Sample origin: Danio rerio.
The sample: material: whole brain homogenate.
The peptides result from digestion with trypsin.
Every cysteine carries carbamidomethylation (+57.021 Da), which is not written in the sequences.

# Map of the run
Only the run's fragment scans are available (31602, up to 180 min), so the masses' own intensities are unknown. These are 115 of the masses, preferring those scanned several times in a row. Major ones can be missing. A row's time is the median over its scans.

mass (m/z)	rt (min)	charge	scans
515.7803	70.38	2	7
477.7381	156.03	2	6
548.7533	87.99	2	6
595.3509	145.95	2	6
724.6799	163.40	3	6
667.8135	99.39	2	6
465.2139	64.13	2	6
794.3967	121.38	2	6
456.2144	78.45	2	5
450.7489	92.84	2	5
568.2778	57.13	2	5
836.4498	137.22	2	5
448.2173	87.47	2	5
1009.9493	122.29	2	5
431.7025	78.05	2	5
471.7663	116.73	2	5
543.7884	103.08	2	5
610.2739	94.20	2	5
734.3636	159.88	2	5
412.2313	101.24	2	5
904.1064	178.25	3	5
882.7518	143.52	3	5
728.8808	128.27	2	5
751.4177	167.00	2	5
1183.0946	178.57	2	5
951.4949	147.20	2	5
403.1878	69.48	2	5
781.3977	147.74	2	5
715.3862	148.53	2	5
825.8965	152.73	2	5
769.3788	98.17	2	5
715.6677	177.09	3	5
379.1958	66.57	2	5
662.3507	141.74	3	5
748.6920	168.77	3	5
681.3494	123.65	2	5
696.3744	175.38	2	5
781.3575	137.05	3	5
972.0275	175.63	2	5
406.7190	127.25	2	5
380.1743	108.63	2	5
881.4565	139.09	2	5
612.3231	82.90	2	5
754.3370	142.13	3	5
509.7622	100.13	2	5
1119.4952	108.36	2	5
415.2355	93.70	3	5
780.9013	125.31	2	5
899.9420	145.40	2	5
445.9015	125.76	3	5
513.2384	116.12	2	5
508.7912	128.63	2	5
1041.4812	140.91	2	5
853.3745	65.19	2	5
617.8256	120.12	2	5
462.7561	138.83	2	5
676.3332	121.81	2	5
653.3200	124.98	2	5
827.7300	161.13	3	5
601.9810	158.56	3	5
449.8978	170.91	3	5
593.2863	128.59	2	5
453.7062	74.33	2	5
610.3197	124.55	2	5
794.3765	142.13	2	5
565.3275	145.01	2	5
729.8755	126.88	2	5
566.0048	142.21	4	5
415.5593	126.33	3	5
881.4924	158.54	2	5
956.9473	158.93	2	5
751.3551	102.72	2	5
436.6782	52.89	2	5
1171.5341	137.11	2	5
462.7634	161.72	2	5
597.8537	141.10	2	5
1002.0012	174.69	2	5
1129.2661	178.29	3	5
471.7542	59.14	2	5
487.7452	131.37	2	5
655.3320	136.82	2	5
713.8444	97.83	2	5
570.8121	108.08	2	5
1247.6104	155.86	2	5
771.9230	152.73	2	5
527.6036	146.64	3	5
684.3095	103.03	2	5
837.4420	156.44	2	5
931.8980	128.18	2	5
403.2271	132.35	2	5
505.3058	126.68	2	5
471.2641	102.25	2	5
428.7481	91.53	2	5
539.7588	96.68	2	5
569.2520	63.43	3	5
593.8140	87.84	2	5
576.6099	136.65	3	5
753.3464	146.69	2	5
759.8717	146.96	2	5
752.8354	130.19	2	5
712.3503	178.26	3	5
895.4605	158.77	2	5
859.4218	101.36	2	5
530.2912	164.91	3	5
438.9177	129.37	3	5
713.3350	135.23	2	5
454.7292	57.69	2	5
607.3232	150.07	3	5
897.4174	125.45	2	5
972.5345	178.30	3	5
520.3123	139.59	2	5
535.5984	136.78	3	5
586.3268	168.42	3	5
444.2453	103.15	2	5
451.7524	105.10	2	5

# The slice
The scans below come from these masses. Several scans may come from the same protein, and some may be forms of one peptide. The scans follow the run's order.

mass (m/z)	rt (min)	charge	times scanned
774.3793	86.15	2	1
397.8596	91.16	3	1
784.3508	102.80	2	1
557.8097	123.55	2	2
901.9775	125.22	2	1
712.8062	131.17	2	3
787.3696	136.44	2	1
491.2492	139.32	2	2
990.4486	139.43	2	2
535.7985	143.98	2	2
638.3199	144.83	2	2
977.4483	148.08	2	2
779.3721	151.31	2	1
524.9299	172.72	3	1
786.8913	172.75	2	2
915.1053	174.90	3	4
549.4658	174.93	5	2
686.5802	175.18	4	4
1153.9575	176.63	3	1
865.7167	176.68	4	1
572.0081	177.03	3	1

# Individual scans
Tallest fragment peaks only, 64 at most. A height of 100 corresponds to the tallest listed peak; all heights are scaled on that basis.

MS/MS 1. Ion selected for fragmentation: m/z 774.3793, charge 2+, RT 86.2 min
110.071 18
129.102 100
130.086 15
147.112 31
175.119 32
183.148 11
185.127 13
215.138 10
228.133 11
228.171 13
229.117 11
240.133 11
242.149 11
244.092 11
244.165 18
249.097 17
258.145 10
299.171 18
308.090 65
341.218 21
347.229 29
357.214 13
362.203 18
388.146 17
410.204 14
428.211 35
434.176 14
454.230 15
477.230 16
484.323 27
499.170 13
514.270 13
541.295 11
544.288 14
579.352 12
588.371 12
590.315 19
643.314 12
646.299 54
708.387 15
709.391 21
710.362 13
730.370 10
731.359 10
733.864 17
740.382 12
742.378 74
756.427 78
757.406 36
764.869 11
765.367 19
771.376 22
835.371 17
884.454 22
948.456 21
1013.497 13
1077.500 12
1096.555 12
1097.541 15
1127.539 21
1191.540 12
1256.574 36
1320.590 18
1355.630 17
Putative peptide: KVENELQEQM(+15.99)QR
Confidence in the match: very high, 99%
Assigned peaks: 175.119 y(1), 835.371 y(6), 948.456 y(7), 1077.500 y(8), 1191.540 y(9), 1320.590 y(10), 228.171 b(2), 357.214 b(3), 514.270 y(4)-CH4SO, 643.314 y(5)-CH4SO, 771.376 y(6)-CH4SO, 884.454 y(7)-CH4SO, 1013.497 y(8)-CH4SO, 1127.539 y(9)-CH4SO, 454.230 b(4)-NH3, 477.230 b(8)-NH3++, 1355.630 b(11)-H2O, 742.378 p-CH4SO++, 765.367 p-H2O++

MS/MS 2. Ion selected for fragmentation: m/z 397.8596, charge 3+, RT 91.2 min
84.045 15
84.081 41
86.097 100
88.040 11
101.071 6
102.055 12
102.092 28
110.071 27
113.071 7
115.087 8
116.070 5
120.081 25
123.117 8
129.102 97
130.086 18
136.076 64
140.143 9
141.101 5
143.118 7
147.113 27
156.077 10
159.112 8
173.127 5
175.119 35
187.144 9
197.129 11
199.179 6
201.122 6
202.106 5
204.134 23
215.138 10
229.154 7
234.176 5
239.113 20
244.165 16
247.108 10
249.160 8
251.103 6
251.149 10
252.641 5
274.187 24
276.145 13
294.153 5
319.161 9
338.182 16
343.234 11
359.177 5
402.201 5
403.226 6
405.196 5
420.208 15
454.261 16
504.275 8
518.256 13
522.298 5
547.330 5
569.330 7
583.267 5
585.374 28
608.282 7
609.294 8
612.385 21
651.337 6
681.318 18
Putative peptide: HTVVGDYTDGK
Confidence in the match: very high, 99%
Assigned peaks: 147.113 y(1), 204.134 y(2), 319.161 y(3), 420.208 y(4), 583.267 y(5), 239.113 b(2), 338.182 b(3), 609.294 b(6), 129.102 y(1)-H2O, 130.086 y(1)-NH3, 402.201 y(4)-H2O, 84.081 Imm-K-NH3, 88.040 Imm-D, 110.071 Imm-H, 136.076 Imm-Y

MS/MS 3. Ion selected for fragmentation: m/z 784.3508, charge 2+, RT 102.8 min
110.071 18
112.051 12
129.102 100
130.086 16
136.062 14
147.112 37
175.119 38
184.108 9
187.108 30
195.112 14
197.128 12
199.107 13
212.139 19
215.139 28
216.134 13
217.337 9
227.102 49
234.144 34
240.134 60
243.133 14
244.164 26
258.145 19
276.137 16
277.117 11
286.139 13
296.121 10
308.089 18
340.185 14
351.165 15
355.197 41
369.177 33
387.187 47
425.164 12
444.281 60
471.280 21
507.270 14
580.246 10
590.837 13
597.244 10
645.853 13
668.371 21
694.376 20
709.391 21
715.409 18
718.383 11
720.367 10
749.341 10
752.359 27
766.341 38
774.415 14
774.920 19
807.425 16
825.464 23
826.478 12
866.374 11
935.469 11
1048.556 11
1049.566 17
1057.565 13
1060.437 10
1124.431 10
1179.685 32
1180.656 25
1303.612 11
Putative peptide: M(+15.99)KNDEDLM(+15.99)DPISK
Confidence in the match: high, 90%
Assigned peaks: 147.112 y(1), 234.144 y(2), 444.281 y(4), 276.137 b(2), 1124.431 b(9), 129.102 y(1)-H2O, 130.086 y(1)-NH3, 216.134 y(2)-H2O, 212.139 b(2)-CH4SO

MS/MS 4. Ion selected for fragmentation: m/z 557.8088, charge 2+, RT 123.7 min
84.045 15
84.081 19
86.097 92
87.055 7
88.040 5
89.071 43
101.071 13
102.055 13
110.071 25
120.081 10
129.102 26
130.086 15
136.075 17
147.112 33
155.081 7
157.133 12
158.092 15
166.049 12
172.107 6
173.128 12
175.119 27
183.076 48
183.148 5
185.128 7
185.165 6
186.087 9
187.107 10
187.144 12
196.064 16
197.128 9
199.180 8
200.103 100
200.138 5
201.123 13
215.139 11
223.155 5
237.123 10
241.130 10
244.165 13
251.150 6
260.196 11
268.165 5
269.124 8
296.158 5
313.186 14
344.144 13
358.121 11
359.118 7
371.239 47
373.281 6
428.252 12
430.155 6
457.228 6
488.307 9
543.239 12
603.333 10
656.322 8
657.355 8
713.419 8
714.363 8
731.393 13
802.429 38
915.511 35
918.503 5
Putative peptide: AQLAQDDLIK
Confidence in the match: very high, 99%
Assigned peaks: 147.112 y(1), 260.196 y(2), 373.281 y(3), 488.307 y(4), 603.333 y(5), 731.393 y(6), 802.429 y(7), 915.511 y(8), 200.103 b(2), 313.186 b(3), 129.102 y(1)-H2O, 130.086 y(1)-NH3, 714.363 y(6)-NH3, 183.076 b(2)-NH3, 296.158 b(3)-NH3, 172.107 a(2), 157.133 LA-CO internal, 185.128 LA internal, 344.144 DDL internal, 359.118 QDD internal, 430.155 AQDD internal, 457.228 DDLI internal, 84.045 Imm-Q-NH3, 84.081 Imm-K-NH3, 86.097 Imm-L/I, 88.040 Imm-D, 101.071 Imm-Q

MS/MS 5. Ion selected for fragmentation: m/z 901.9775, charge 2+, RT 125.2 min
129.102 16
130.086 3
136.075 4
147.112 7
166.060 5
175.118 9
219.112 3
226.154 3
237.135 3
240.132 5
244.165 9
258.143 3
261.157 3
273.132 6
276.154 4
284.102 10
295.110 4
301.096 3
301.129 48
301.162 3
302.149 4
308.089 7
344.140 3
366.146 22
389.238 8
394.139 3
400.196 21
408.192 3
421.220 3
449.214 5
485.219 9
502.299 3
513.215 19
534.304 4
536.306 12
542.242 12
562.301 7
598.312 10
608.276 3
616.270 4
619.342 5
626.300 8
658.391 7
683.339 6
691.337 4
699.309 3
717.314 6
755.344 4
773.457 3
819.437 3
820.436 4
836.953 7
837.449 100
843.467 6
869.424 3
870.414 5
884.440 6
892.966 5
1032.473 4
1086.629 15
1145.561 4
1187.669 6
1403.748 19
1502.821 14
Putative peptide: YHVSETPFAISAQKPK
Confidence in the match: very high, 99%
Assigned peaks: 147.112 y(1), 244.165 y(2), 658.391 y(6), 1086.629 y(10), 1187.669 y(11), 1403.748 y(13), 1502.821 y(14), 820.436 y(15)++, 301.129 b(2), 400.196 b(3), 616.270 b(5), 717.314 b(6), 1032.473 b(9), 1145.561 b(10), 129.102 y(1)-H2O, 130.086 y(1)-NH3, 226.154 y(2)-H2O, 699.309 b(6)-H2O, 273.132 a(2), 892.966 p-H2O++, 136.075 Imm-Y

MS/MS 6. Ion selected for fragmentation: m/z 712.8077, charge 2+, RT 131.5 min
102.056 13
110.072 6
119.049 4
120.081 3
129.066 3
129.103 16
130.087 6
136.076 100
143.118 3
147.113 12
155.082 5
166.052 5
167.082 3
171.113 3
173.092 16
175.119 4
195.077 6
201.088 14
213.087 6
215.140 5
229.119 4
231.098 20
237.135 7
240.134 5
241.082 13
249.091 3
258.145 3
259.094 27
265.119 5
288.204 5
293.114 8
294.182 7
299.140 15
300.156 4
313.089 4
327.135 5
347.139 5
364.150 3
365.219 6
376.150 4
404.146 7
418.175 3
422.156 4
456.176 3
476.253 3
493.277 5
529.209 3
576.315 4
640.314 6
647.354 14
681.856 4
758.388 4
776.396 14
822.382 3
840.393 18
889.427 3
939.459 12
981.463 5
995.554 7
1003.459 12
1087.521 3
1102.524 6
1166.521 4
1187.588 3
Putative peptide: EEYYEAM(+15.99)QAFK
Confidence in the match: very high, 99%
Assigned peaks: 147.113 y(1), 294.182 y(2), 365.219 y(3), 493.277 y(4), 640.314 y(5), 840.393 y(7), 1003.459 y(8), 1166.521 y(9), 259.094 b(2), 422.156 b(3), 129.103 y(1)-H2O, 130.087 y(1)-NH3, 476.253 y(4)-NH3, 576.315 y(5)-CH4SO, 647.354 y(6)-CH4SO, 776.396 y(7)-CH4SO, 822.382 y(7)-H2O, 939.459 y(8)-CH4SO, 1102.524 y(9)-CH4SO, 241.082 b(2)-H2O, 404.146 b(3)-H2O, 102.056 a(1), 231.098 a(2), 173.092 EA-CO internal, 201.088 EA internal, 265.119 EY-CO internal, 293.114 EY internal, 299.140 YY-CO internal, 327.135 YY internal, 347.139 AM(+15.99)Q internal, 364.150 YEA internal, 418.175 AM(+15.99)QA internal, 456.176 EYY internal, 120.081 Imm-F, 136.076 Imm-Y

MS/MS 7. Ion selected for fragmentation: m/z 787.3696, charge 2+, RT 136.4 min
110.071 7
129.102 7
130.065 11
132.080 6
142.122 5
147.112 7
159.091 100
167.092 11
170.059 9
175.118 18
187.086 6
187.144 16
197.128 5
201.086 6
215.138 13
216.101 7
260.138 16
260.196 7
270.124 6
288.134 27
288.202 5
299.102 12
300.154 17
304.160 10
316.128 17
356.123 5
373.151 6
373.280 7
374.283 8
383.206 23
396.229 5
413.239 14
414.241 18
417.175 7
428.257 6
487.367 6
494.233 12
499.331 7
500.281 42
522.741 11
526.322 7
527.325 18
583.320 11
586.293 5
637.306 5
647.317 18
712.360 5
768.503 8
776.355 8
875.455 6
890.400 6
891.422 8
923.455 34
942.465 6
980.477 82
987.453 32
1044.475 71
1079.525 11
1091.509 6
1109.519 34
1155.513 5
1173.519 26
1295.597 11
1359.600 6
Putative peptide: ITWEGPNEM(+15.99)PVER
Confidence in the match: very high, 99%
Assigned peaks: 175.118 y(1), 304.160 y(2), 500.281 y(4), 647.317 y(5), 776.355 y(6), 890.400 y(7), 987.453 y(8), 494.233 y(8)++, 1044.475 y(9), 522.741 y(9)++, 1173.519 y(10), 1359.600 y(11), 215.138 b(2), 583.320 y(5)-CH4SO, 712.360 y(6)-CH4SO, 923.455 y(8)-CH4SO, 980.477 y(9)-CH4SO, 1109.519 y(10)-CH4SO, 1155.513 y(10)-H2O, 1295.597 y(11)-CH4SO, 197.128 b(2)-H2O, 383.206 b(3)-H2O, 187.144 a(2), 260.138 TW-CO internal, 270.124 TW-H2O internal, 288.134 TW internal, 316.128 WE internal, 373.151 WEG internal, 417.175 TWE internal, 159.091 Imm-W

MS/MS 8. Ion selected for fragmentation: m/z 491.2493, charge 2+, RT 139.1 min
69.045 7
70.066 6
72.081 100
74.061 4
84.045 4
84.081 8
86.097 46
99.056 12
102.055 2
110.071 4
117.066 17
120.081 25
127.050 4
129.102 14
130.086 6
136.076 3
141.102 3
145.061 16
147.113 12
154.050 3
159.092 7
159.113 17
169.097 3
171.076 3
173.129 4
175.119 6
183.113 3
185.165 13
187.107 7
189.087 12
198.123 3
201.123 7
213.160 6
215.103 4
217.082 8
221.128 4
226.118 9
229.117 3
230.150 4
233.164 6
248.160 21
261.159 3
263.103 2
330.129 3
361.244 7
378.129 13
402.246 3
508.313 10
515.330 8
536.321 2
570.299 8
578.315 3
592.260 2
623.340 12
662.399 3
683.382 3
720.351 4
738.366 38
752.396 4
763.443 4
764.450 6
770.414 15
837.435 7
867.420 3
Putative peptide: GSVDDFLTK
Confidence in the match: very high, 99%
Assigned peaks: 147.113 y(1), 248.160 y(2), 361.244 y(3), 508.313 y(4), 623.340 y(5), 738.366 y(6), 837.435 y(7), 145.061 b(2), 129.102 y(1)-H2O, 130.086 y(1)-NH3, 230.150 y(2)-H2O, 720.351 y(6)-H2O, 127.050 b(2)-H2O, 226.118 b(3)-H2O, 117.066 a(2), 159.113 SV-CO internal, 169.097 SV-H2O internal, 187.107 SV internal, 215.103 VD internal, 233.164 FL-CO internal, 261.159 FL internal, 263.103 DF internal, 330.129 VDD internal, 378.129 DDF internal, 72.081 Imm-V, 74.061 Imm-T, 84.081 Imm-K-NH3, 86.097 Imm-L/I, 120.081 Imm-F

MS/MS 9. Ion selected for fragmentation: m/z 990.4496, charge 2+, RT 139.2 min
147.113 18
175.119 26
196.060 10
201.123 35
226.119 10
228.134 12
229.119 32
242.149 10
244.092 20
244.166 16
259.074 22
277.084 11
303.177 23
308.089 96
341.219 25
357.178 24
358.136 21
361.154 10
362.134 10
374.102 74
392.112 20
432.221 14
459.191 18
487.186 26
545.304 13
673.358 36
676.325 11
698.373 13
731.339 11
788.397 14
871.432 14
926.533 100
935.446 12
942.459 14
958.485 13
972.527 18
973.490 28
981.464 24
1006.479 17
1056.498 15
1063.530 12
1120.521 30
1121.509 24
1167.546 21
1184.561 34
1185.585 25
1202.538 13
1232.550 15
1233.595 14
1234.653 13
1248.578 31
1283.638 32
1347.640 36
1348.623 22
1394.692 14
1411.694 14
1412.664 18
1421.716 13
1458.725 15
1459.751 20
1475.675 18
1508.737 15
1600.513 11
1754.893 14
Putative peptide: EM(+15.99)DLQVQNAM(+15.99)DQLEQR
Confidence in the match: high, 90%
Assigned peaks: 175.119 y(1), 303.177 y(2), 432.221 y(3), 545.304 y(4), 673.358 y(5), 788.397 y(6), 1006.479 y(8), 1120.521 y(9), 1248.578 y(10), 1347.640 y(11), 1475.675 y(12), 277.084 b(2), 392.112 b(3), 871.432 y(7)-CH4SO, 942.459 y(8)-CH4SO, 1184.561 y(10)-CH4SO, 1283.638 y(11)-CH4SO, 1411.694 y(12)-CH4SO, 259.074 b(2)-H2O, 374.102 b(3)-H2O, 487.186 b(4)-H2O, 981.464 b(9)-CH4SO, 341.219 LQV internal, 357.178 DLQ internal

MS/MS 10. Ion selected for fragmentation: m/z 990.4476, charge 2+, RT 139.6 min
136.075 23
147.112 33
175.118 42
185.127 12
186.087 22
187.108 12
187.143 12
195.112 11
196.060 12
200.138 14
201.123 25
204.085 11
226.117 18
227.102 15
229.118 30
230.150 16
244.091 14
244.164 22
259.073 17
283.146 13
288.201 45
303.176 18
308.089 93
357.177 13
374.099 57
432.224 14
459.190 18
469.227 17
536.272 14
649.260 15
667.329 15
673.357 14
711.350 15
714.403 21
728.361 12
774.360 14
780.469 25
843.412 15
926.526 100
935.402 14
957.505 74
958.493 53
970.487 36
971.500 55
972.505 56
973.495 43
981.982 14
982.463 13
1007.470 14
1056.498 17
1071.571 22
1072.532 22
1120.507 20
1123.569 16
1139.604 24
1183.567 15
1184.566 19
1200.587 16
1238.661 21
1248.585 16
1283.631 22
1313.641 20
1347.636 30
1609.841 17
The same precursor as scan 9 and at about the same time. Shared peaks include that scan's y(1), y(2), y(3), y(5), y(9), y(10) and y(11).
Putative peptide: EM(+15.99)DLQVQNAM(+15.99)DQLEQR
Confidence in the match: high, 90%
Assigned peaks: 175.118 y(1), 303.176 y(2), 432.224 y(3), 673.357 y(5), 1120.507 y(9), 1248.585 y(10), 1347.636 y(11), 1184.566 y(10)-CH4SO, 1283.631 y(11)-CH4SO, 843.412 y(14)-H2O++, 259.073 b(2)-H2O, 374.099 b(3)-H2O

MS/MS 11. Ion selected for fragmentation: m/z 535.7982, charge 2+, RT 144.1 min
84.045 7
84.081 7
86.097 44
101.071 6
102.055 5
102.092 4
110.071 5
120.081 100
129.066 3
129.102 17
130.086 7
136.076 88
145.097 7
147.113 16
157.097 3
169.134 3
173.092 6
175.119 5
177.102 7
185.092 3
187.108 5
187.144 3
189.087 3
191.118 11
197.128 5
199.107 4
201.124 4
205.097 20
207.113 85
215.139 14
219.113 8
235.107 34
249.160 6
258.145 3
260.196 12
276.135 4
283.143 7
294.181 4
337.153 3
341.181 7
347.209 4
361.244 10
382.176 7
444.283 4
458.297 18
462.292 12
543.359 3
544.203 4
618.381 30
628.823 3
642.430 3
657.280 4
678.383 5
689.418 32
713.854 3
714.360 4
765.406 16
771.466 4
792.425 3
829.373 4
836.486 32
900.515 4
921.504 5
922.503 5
Putative peptide: AYFAGVTTLK
Confidence in the match: very high, 99%
Assigned peaks: 147.113 y(1), 260.196 y(2), 361.244 y(3), 462.292 y(4), 618.381 y(6), 689.418 y(7), 836.486 y(8), 235.107 b(2), 382.176 b(3), 129.102 y(1)-H2O, 130.086 y(1)-NH3, 444.283 y(4)-H2O, 207.113 a(2), 101.071 AG-CO internal, 129.066 AG internal, 157.097 GV internal, 187.144 TL-CO internal, 191.118 FA-CO internal, 197.128 TL-H2O internal, 201.124 VT internal, 215.139 TL internal, 219.113 FA internal, 258.145 GVT internal, 276.135 FAG internal, 84.081 Imm-K-NH3, 86.097 Imm-L/I, 120.081 Imm-F, 136.076 Imm-Y

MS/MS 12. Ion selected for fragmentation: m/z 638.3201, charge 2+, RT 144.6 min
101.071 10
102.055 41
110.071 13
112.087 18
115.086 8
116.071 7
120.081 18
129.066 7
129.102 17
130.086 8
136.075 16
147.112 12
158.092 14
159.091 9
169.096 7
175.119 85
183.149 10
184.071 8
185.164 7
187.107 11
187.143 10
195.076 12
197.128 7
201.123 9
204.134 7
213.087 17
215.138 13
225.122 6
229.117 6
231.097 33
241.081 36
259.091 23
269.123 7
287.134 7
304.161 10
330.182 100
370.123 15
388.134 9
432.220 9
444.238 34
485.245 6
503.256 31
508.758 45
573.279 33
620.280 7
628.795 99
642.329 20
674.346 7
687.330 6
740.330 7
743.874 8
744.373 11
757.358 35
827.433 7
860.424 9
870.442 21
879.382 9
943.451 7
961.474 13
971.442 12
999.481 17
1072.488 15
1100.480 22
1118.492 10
Putative peptide: GSGLTWNNLEGK
Confidence in the match: high, 90%
Assigned peaks: 147.112 y(1), 204.134 y(2), 674.346 y(6), 860.424 y(7), 961.474 y(8), 943.451 b(9), 129.102 y(1)-H2O, 130.086 y(1)-NH3, 187.107 y(2)-NH3, 184.071 b(3)-H2O, 102.055 Imm-E, 159.091 Imm-W

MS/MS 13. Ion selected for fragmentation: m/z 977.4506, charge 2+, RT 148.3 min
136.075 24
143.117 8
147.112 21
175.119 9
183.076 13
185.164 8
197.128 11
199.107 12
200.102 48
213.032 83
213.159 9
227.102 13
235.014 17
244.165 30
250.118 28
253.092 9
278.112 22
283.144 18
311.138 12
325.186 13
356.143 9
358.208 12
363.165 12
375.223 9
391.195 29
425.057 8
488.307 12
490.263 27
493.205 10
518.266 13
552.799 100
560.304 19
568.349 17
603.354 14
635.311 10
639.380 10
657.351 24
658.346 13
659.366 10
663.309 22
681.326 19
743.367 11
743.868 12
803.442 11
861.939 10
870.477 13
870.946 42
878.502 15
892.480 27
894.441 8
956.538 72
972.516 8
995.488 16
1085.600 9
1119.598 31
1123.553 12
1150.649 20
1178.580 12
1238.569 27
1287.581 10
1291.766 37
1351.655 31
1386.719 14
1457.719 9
Putative peptide: not identified
Seems to contain ions of: VAPEEHPVLLTEAPLNPK/2 at m/z 977.54, with 147.112 y(1), 244.165 y(2), 358.208 y(3), 568.349 y(5), 639.380 y(6), 663.309 b(6), 972.516 b(9), 1085.600 b(10), 1291.766 y(12), 1386.719 b(13)

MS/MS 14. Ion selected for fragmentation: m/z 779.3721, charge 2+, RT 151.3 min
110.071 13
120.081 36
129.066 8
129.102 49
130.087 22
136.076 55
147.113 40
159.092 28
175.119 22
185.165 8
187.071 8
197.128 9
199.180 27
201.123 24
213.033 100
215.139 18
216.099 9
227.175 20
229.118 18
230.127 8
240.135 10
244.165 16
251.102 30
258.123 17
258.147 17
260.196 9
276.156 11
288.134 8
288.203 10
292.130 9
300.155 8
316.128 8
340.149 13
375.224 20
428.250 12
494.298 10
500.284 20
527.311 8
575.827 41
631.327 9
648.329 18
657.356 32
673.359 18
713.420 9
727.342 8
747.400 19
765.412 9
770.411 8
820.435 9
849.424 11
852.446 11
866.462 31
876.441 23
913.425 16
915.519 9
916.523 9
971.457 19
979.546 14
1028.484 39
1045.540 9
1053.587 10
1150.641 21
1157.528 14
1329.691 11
Relative to scan 7, the neutral mass is about 15.99 Da lighter. The peaks in common include scan 7's b(2), y(1) and y(4). Shifted by that mass: scan 7's y(5) to 631.327, y(8) to 971.457, y(9) to 1028.484, y(10) to 1157.528.
Putative peptide: ITWEGPNEMPVER
Confidence in the match: high, 90%
Assigned peaks: 175.119 y(1), 500.284 y(4), 631.327 y(5), 971.457 y(8), 1028.484 y(9), 1157.528 y(10), 215.139 b(2), 197.128 b(2)-H2O, 159.092 Imm-W

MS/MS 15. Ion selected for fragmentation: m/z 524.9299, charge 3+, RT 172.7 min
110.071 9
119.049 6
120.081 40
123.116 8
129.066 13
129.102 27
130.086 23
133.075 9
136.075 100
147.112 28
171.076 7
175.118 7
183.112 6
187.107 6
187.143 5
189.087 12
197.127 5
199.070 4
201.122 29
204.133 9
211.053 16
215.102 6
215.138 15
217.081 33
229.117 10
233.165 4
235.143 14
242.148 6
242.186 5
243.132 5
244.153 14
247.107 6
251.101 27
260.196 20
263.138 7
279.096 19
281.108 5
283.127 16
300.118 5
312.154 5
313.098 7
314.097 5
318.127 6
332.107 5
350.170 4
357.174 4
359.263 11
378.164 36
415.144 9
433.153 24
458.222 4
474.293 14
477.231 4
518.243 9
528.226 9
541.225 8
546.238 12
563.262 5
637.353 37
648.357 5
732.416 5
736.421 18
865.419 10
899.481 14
Putative peptide: TDTDLQYVYDVLK
Confidence in the match: very high, 99%
Assigned peaks: 147.112 y(1), 260.196 y(2), 359.263 y(3), 474.293 y(4), 637.353 y(5), 736.421 y(6), 899.481 y(7), 217.081 b(2), 318.127 b(3), 433.153 b(4), 546.238 b(5), 129.102 y(1)-H2O, 130.086 y(1)-NH3, 242.186 y(2)-H2O, 199.070 b(2)-H2O, 300.118 b(3)-H2O, 415.144 b(4)-H2O, 528.226 b(5)-H2O, 189.087 a(2), 518.243 a(5), 187.107 DV-CO internal, 201.122 DL-CO internal, 215.102 DV internal, 229.117 DL internal, 235.143 YV-CO internal, 242.148 LQ internal, 251.101 YD-CO internal, 263.138 YV internal, 279.096 YD internal, 314.097 DTD-H2O internal, 332.107 DTD internal, 357.174 DLQ internal, 378.164 VYD internal, 458.222 TDLQ internal, 477.231 VYDV internal, 541.225 YVYD internal, 136.075 Imm-Y

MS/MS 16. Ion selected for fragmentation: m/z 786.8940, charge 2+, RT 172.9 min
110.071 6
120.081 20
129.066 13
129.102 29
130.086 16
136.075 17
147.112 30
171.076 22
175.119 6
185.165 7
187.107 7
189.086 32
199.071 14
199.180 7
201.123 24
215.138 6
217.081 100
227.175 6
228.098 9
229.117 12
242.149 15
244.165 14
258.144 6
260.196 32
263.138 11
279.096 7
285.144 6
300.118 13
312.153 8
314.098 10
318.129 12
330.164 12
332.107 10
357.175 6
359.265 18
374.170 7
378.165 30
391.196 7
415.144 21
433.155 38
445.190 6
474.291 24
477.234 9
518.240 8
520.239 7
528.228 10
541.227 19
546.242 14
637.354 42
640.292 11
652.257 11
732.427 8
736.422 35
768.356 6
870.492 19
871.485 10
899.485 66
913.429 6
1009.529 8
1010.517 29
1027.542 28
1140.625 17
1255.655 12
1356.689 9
Same neutral mass as scan 15, at another charge and at about the same time. Shared peaks include scan 15's b(5), y(1), y(2), y(3), y(4), y(5), y(6) and y(7).
Putative peptide: TDTDLQYVYDVLK
Confidence in the match: very high, 99%
Assigned peaks: 147.112 y(1), 260.196 y(2), 359.265 y(3), 474.291 y(4), 637.354 y(5), 736.422 y(6), 899.485 y(7), 1027.542 y(8), 1140.625 y(9), 1255.655 y(10), 1356.689 y(11), 217.081 b(2), 318.129 b(3), 433.155 b(4), 546.242 b(5), 129.102 y(1)-H2O, 130.086 y(1)-NH3, 1009.529 y(8)-H2O, 1010.517 y(8)-NH3, 199.071 b(2)-H2O, 300.118 b(3)-H2O, 415.144 b(4)-H2O, 528.228 b(5)-H2O, 189.086 a(2), 518.240 a(5), 201.123 DL-CO internal, 229.117 DL internal, 242.149 LQ internal, 263.138 YV internal, 279.096 YD internal, 312.153 TDL-H2O internal, 314.098 DTD-H2O internal, 330.164 TDL internal, 332.107 DTD internal, 357.175 DLQ internal, 378.165 VYD internal, 391.196 QYV internal, 445.190 DTDL internal, 477.234 VYDV internal, 520.239 DLQY internal, 541.227 YVYD internal, 136.075 Imm-Y

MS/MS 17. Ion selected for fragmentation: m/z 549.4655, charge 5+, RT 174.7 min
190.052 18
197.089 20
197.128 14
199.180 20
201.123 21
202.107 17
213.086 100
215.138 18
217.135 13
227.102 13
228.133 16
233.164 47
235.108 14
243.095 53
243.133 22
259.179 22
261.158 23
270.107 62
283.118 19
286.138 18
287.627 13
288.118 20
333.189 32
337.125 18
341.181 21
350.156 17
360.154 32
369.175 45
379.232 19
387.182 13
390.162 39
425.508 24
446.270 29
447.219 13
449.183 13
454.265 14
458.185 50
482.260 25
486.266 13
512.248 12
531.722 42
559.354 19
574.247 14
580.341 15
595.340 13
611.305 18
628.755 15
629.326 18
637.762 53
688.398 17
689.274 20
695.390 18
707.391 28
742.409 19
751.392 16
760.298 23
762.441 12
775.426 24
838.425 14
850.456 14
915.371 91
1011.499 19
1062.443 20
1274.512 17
Putative peptide: LFPGDVILETGEVVPDFPEDSHGHH
Confidence in the match: high, 90%
Assigned peaks: 350.156 y(3), 574.247 y(5), 287.627 y(5)++, 689.274 y(6), 915.371 y(8), 458.185 y(8)++, 1062.443 y(9), 531.722 y(9)++, 1274.512 y(11), 637.762 y(11)++, 425.508 y(11)+++, 261.158 b(2), 629.326 b(6), 742.409 b(7), 449.183 y(8)-H2O++, 628.755 y(11)-H2O++, 512.248 b(5)-H2O, 233.164 a(2), 270.107 PGD internal, 286.138 GEV internal, 288.118 ETG internal, 360.154 PDF internal, 369.175 PGDV internal, 482.260 PGDVI internal, 595.340 PGDVIL internal

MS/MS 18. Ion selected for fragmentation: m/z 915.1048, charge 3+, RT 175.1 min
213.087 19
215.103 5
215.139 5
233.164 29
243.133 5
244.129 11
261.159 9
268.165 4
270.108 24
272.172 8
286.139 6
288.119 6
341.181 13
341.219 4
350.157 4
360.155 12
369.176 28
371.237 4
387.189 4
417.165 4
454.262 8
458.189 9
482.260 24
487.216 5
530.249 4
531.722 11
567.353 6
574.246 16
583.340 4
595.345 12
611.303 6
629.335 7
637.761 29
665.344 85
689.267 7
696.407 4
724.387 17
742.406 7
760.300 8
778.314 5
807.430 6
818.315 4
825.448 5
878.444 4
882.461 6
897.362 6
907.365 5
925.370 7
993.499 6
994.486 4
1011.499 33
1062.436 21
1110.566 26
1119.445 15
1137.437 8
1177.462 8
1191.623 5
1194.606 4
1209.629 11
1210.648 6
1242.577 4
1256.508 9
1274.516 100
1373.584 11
The same neutral mass as scan 17, at another charge and at about the same time. The peaks in common include that scan's y(3), y(5), y(6), y(8)++, y(9), y(9)++, y(11) and y(11)++.
Putative peptide: LFPGDVILETGEVVPDFPEDSHGHH
Confidence in the match: very high, 99%
Assigned peaks: 350.157 y(3), 487.216 y(4), 574.246 y(5), 689.267 y(6), 818.315 y(7), 458.189 y(8)++, 1062.436 y(9), 531.722 y(9)++, 1177.462 y(10), 1274.516 y(11), 637.761 y(11)++, 1373.584 y(12), 261.159 b(2), 742.406 b(7), 897.362 y(8)-H2O, 1256.508 y(11)-H2O, 233.164 a(2), 270.108 PGD internal, 286.139 GEV internal, 288.119 ETG internal, 360.155 PDF internal, 369.176 PGDV internal, 387.189 TGEV internal, 482.260 PGDVI internal, 595.345 PGDVIL internal

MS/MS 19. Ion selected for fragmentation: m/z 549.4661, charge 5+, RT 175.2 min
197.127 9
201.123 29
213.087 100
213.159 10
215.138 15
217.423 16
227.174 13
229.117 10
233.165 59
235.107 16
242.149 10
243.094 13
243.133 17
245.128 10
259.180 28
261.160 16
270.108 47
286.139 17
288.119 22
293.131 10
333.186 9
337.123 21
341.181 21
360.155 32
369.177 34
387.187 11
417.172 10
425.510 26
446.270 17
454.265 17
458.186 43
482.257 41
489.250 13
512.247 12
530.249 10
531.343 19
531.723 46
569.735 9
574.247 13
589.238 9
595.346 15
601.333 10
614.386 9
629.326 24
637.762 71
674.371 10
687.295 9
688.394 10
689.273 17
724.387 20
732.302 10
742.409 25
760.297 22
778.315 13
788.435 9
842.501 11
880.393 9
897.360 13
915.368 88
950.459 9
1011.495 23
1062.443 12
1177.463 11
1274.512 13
Same neutral mass as scan 18, in a different charge state and at about the same time. Shared peaks include scan 18's y(5), y(6), y(8)++, y(9), y(9)++, y(10), y(11) and y(11)++.
Putative peptide: LFPGDVILETGEVVPDFPEDSHGHH
Confidence in the match: very high, 99%
Assigned peaks: 293.131 y(2), 574.247 y(5), 689.273 y(6), 915.368 y(8), 458.186 y(8)++, 1062.443 y(9), 531.723 y(9)++, 1177.463 y(10), 589.238 y(10)++, 1274.512 y(11), 637.762 y(11)++, 425.510 y(11)+++, 687.295 y(12)++, 880.393 y(16)++, 261.160 b(2), 629.326 b(6), 742.409 b(7), 897.360 y(8)-H2O, 512.247 b(5)-H2O, 233.165 a(2), 601.333 a(6), 270.108 PGD internal, 286.139 GEV internal, 288.119 ETG internal, 360.155 PDF internal, 369.177 PGDV internal, 387.187 TGEV internal, 482.257 PGDVI internal, 595.346 PGDVIL internal

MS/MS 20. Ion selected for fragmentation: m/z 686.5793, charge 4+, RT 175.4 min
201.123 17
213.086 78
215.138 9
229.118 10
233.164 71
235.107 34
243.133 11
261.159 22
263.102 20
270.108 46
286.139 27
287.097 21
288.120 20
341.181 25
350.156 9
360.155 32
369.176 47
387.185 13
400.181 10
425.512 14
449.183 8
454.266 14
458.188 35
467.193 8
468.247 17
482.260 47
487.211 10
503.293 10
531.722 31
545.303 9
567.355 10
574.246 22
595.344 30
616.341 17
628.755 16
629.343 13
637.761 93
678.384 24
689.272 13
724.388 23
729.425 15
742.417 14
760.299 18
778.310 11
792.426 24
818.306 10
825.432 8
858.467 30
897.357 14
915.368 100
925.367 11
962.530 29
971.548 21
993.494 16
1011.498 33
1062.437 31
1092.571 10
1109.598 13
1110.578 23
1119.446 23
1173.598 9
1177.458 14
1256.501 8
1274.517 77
The same neutral mass as scan 17, in a different charge state. Recurring here: scan 17's y(6), y(8), y(8)++, y(9), y(9)++, y(11), y(11)++ and y(11)+++.
Putative peptide: LFPGDVILETGEVVPDFPEDSHGHH
Confidence in the match: high, 90%
Assigned peaks: 350.156 y(3), 487.211 y(4), 574.246 y(5), 689.272 y(6), 818.306 y(7), 915.368 y(8), 458.188 y(8)++, 1062.437 y(9), 531.722 y(9)++, 1177.458 y(10), 1274.517 y(11), 637.761 y(11)++, 425.512 y(11)+++, 261.159 b(2), 742.417 b(7), 897.357 y(8)-H2O, 449.183 y(8)-H2O++, 1256.501 y(11)-H2O, 628.755 y(11)-H2O++, 233.164 a(2), 270.108 PGD internal, 286.139 GEV internal, 288.120 ETG internal, 360.155 PDF internal, 369.176 PGDV internal, 387.185 TGEV internal, 482.260 PGDVI internal, 595.344 PGDVIL internal

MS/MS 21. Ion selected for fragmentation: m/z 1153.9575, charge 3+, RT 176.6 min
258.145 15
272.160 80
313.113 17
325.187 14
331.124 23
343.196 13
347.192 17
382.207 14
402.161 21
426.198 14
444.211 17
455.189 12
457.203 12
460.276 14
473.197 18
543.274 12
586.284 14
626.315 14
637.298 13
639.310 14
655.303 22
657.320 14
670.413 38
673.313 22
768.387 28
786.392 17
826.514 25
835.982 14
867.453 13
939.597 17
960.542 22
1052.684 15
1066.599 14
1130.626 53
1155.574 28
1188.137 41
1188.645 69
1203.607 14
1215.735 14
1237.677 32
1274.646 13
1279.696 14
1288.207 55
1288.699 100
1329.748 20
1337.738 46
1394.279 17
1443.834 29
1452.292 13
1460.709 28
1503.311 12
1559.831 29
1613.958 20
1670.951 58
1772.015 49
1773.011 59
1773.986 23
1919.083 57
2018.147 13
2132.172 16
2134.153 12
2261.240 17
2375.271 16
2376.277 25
Putative peptide: SIAAGGTDIVTVDGANVFTGGLNNYLLRPIIAEK
Confidence in the match: very high, 99%
Assigned peaks: 347.192 y(3), 460.276 y(4), 670.413 y(6), 826.514 y(7), 939.597 y(8), 1052.684 y(9), 1215.735 y(10), 1443.834 y(12), 1613.958 y(14), 1670.951 y(15), 835.982 y(15)++, 1772.015 y(16), 1919.083 y(17), 2018.147 y(18), 2132.172 y(19), 1066.599 y(19)++, 1130.626 y(21)++, 2375.271 y(22), 1188.137 y(22)++, 1237.677 y(23)++, 1288.207 y(24)++, 1337.738 y(25)++, 1394.279 y(26)++, 272.160 b(3), 343.196 b(4), 673.313 b(8), 786.392 b(9), 258.145 y(2)-H2O, 1279.696 y(24)-NH3++, 325.187 b(4)-H2O, 382.207 b(5)-H2O, 655.303 b(8)-H2O, 768.387 b(9)-H2O, 867.453 b(10)-H2O, 331.124 GGTD internal, 1188.645 y(22)++ iso1, 1288.699 y(24)++ iso1, 1773.011 y(16) iso1, 2376.277 y(22) iso1

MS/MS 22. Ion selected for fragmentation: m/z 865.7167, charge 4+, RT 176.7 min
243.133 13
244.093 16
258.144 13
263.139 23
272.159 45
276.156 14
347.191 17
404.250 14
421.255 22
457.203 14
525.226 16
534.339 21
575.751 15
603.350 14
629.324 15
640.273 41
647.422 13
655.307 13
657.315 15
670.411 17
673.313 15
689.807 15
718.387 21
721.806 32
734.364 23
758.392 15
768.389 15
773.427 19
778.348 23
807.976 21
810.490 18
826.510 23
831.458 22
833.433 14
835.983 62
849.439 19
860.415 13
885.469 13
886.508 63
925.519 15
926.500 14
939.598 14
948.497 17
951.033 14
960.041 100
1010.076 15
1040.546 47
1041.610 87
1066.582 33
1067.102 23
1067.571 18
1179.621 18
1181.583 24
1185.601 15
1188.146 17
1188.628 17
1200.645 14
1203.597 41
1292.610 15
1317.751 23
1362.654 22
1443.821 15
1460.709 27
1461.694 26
The same neutral mass as scan 21, at another charge and at about the same time. Recurring here: scan 21's y(3), y(6), y(7), y(8), y(12), y(15)++, y(19)++ and y(22)++.
Putative peptide: SIAAGGTDIVTVDGANVFTGGLNNYLLRPIIAEK
Confidence in the match: high, 90%
Assigned peaks: 276.156 y(2), 347.191 y(3), 670.411 y(6), 826.510 y(7), 939.598 y(8), 1443.821 y(12), 835.983 y(15)++, 886.508 y(16)++, 960.041 y(17)++, 1066.582 y(19)++, 1188.146 y(22)++, 272.159 b(3), 673.313 b(8), 885.469 b(10), 258.144 y(2)-H2O, 951.033 y(17)-H2O++, 1179.621 y(22)-NH3++, 655.307 b(8)-H2O, 768.389 b(9)-H2O, 1067.571 b(12)-H2O, 244.093 DGA internal

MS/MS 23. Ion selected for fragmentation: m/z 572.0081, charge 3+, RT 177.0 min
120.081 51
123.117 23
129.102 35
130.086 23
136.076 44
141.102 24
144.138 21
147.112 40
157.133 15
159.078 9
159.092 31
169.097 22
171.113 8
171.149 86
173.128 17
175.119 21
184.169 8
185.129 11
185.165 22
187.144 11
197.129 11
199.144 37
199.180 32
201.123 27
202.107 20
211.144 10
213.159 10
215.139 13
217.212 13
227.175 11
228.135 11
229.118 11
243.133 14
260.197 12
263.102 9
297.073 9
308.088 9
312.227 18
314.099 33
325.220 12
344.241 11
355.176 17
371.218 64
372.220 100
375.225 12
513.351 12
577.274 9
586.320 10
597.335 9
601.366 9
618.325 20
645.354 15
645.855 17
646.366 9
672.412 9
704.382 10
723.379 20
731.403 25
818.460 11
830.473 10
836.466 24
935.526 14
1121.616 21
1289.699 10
Putative peptide: VVLLPAWVLHYYLK
Confidence in the match: very high, 99%
Assigned peaks: 147.112 y(1), 260.197 y(2), 586.320 y(4), 723.379 y(5), 836.466 y(6), 935.526 y(7), 1121.616 y(8), 1289.699 y(10), 645.354 y(10)++, 199.144 b(2), 312.227 b(3), 129.102 y(1)-H2O, 130.086 y(1)-NH3, 171.149 a(2), 355.176 PAW internal, 577.274 LHYY internal, 704.382 PAWVLH internal, 136.076 Imm-Y, 159.092 Imm-W, 645.855 y(10)++ iso1

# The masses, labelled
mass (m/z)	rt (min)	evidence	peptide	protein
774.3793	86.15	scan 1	KVENELQEQM(+15.99)QR	ezrb
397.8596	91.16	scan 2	HTVVGDYTDGK	tfa
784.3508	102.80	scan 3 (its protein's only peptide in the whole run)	M(+15.99)KNDEDLM(+15.99)DPISK	smek1 (rests on one peptide)
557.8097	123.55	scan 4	AQLAQDDLIK	ezrb
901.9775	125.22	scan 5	YHVSETPFAISAQKPK	ndufb6
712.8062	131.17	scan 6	EEYYEAM(+15.99)QAFK	tfa
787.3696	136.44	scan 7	ITWEGPNEM(+15.99)PVER	tfa
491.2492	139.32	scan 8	GSVDDFLTK	tfa
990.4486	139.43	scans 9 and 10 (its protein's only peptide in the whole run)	EM(+15.99)DLQVQNAM(+15.99)DQLEQR	ing3 (rests on one peptide)
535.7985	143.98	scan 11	AYFAGVTTLK	ndufb6
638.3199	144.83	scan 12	GSGLTWNNLEGK	tfa
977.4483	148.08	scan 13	no label	-
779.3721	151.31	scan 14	ITWEGPNEMPVER	tfa
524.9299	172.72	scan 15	TDTDLQYVYDVLK	tfa
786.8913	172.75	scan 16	TDTDLQYVYDVLK	tfa
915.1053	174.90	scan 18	LFPGDVILETGEVVPDFPEDSHGHH	ndufb6
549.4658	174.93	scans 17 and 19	LFPGDVILETGEVVPDFPEDSHGHH	ndufb6
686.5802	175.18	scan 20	LFPGDVILETGEVVPDFPEDSHGHH	ndufb6
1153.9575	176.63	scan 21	SIAAGGTDIVTVDGANVFTGGLNNYLLRPIIAEK	tfa
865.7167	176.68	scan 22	SIAAGGTDIVTVDGANVFTGGLNNYLLRPIIAEK	tfa
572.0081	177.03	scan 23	VVLLPAWVLHYYLK	ndufb6

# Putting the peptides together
- Scans 1 and 4: 2 peptides of Ezrin b isoform X1 (ezrb, A0AC58I3R5). These scans cover residues 360-371 and 449-458 of its 583 residues.
- Scans 2, 6, 7, 8, 12, 14, 15, 16, 21 and 22: 7 peptides of Serotransferrin (tfa, B8JL43). These scans cover residues 62-95, 146-158, 261-273, 315-325, 429-440, 534-544 and 634-642 of its 673 residues.
- Scans 5, 11, 17, 18, 19, 20 and 23: 4 peptides of NADH dehydrogenase [ubiquinone] 1 beta subcomplex subunit 6 (ndufb6, Q6PBJ6). These scans cover residues 64-128 of its 128 residues.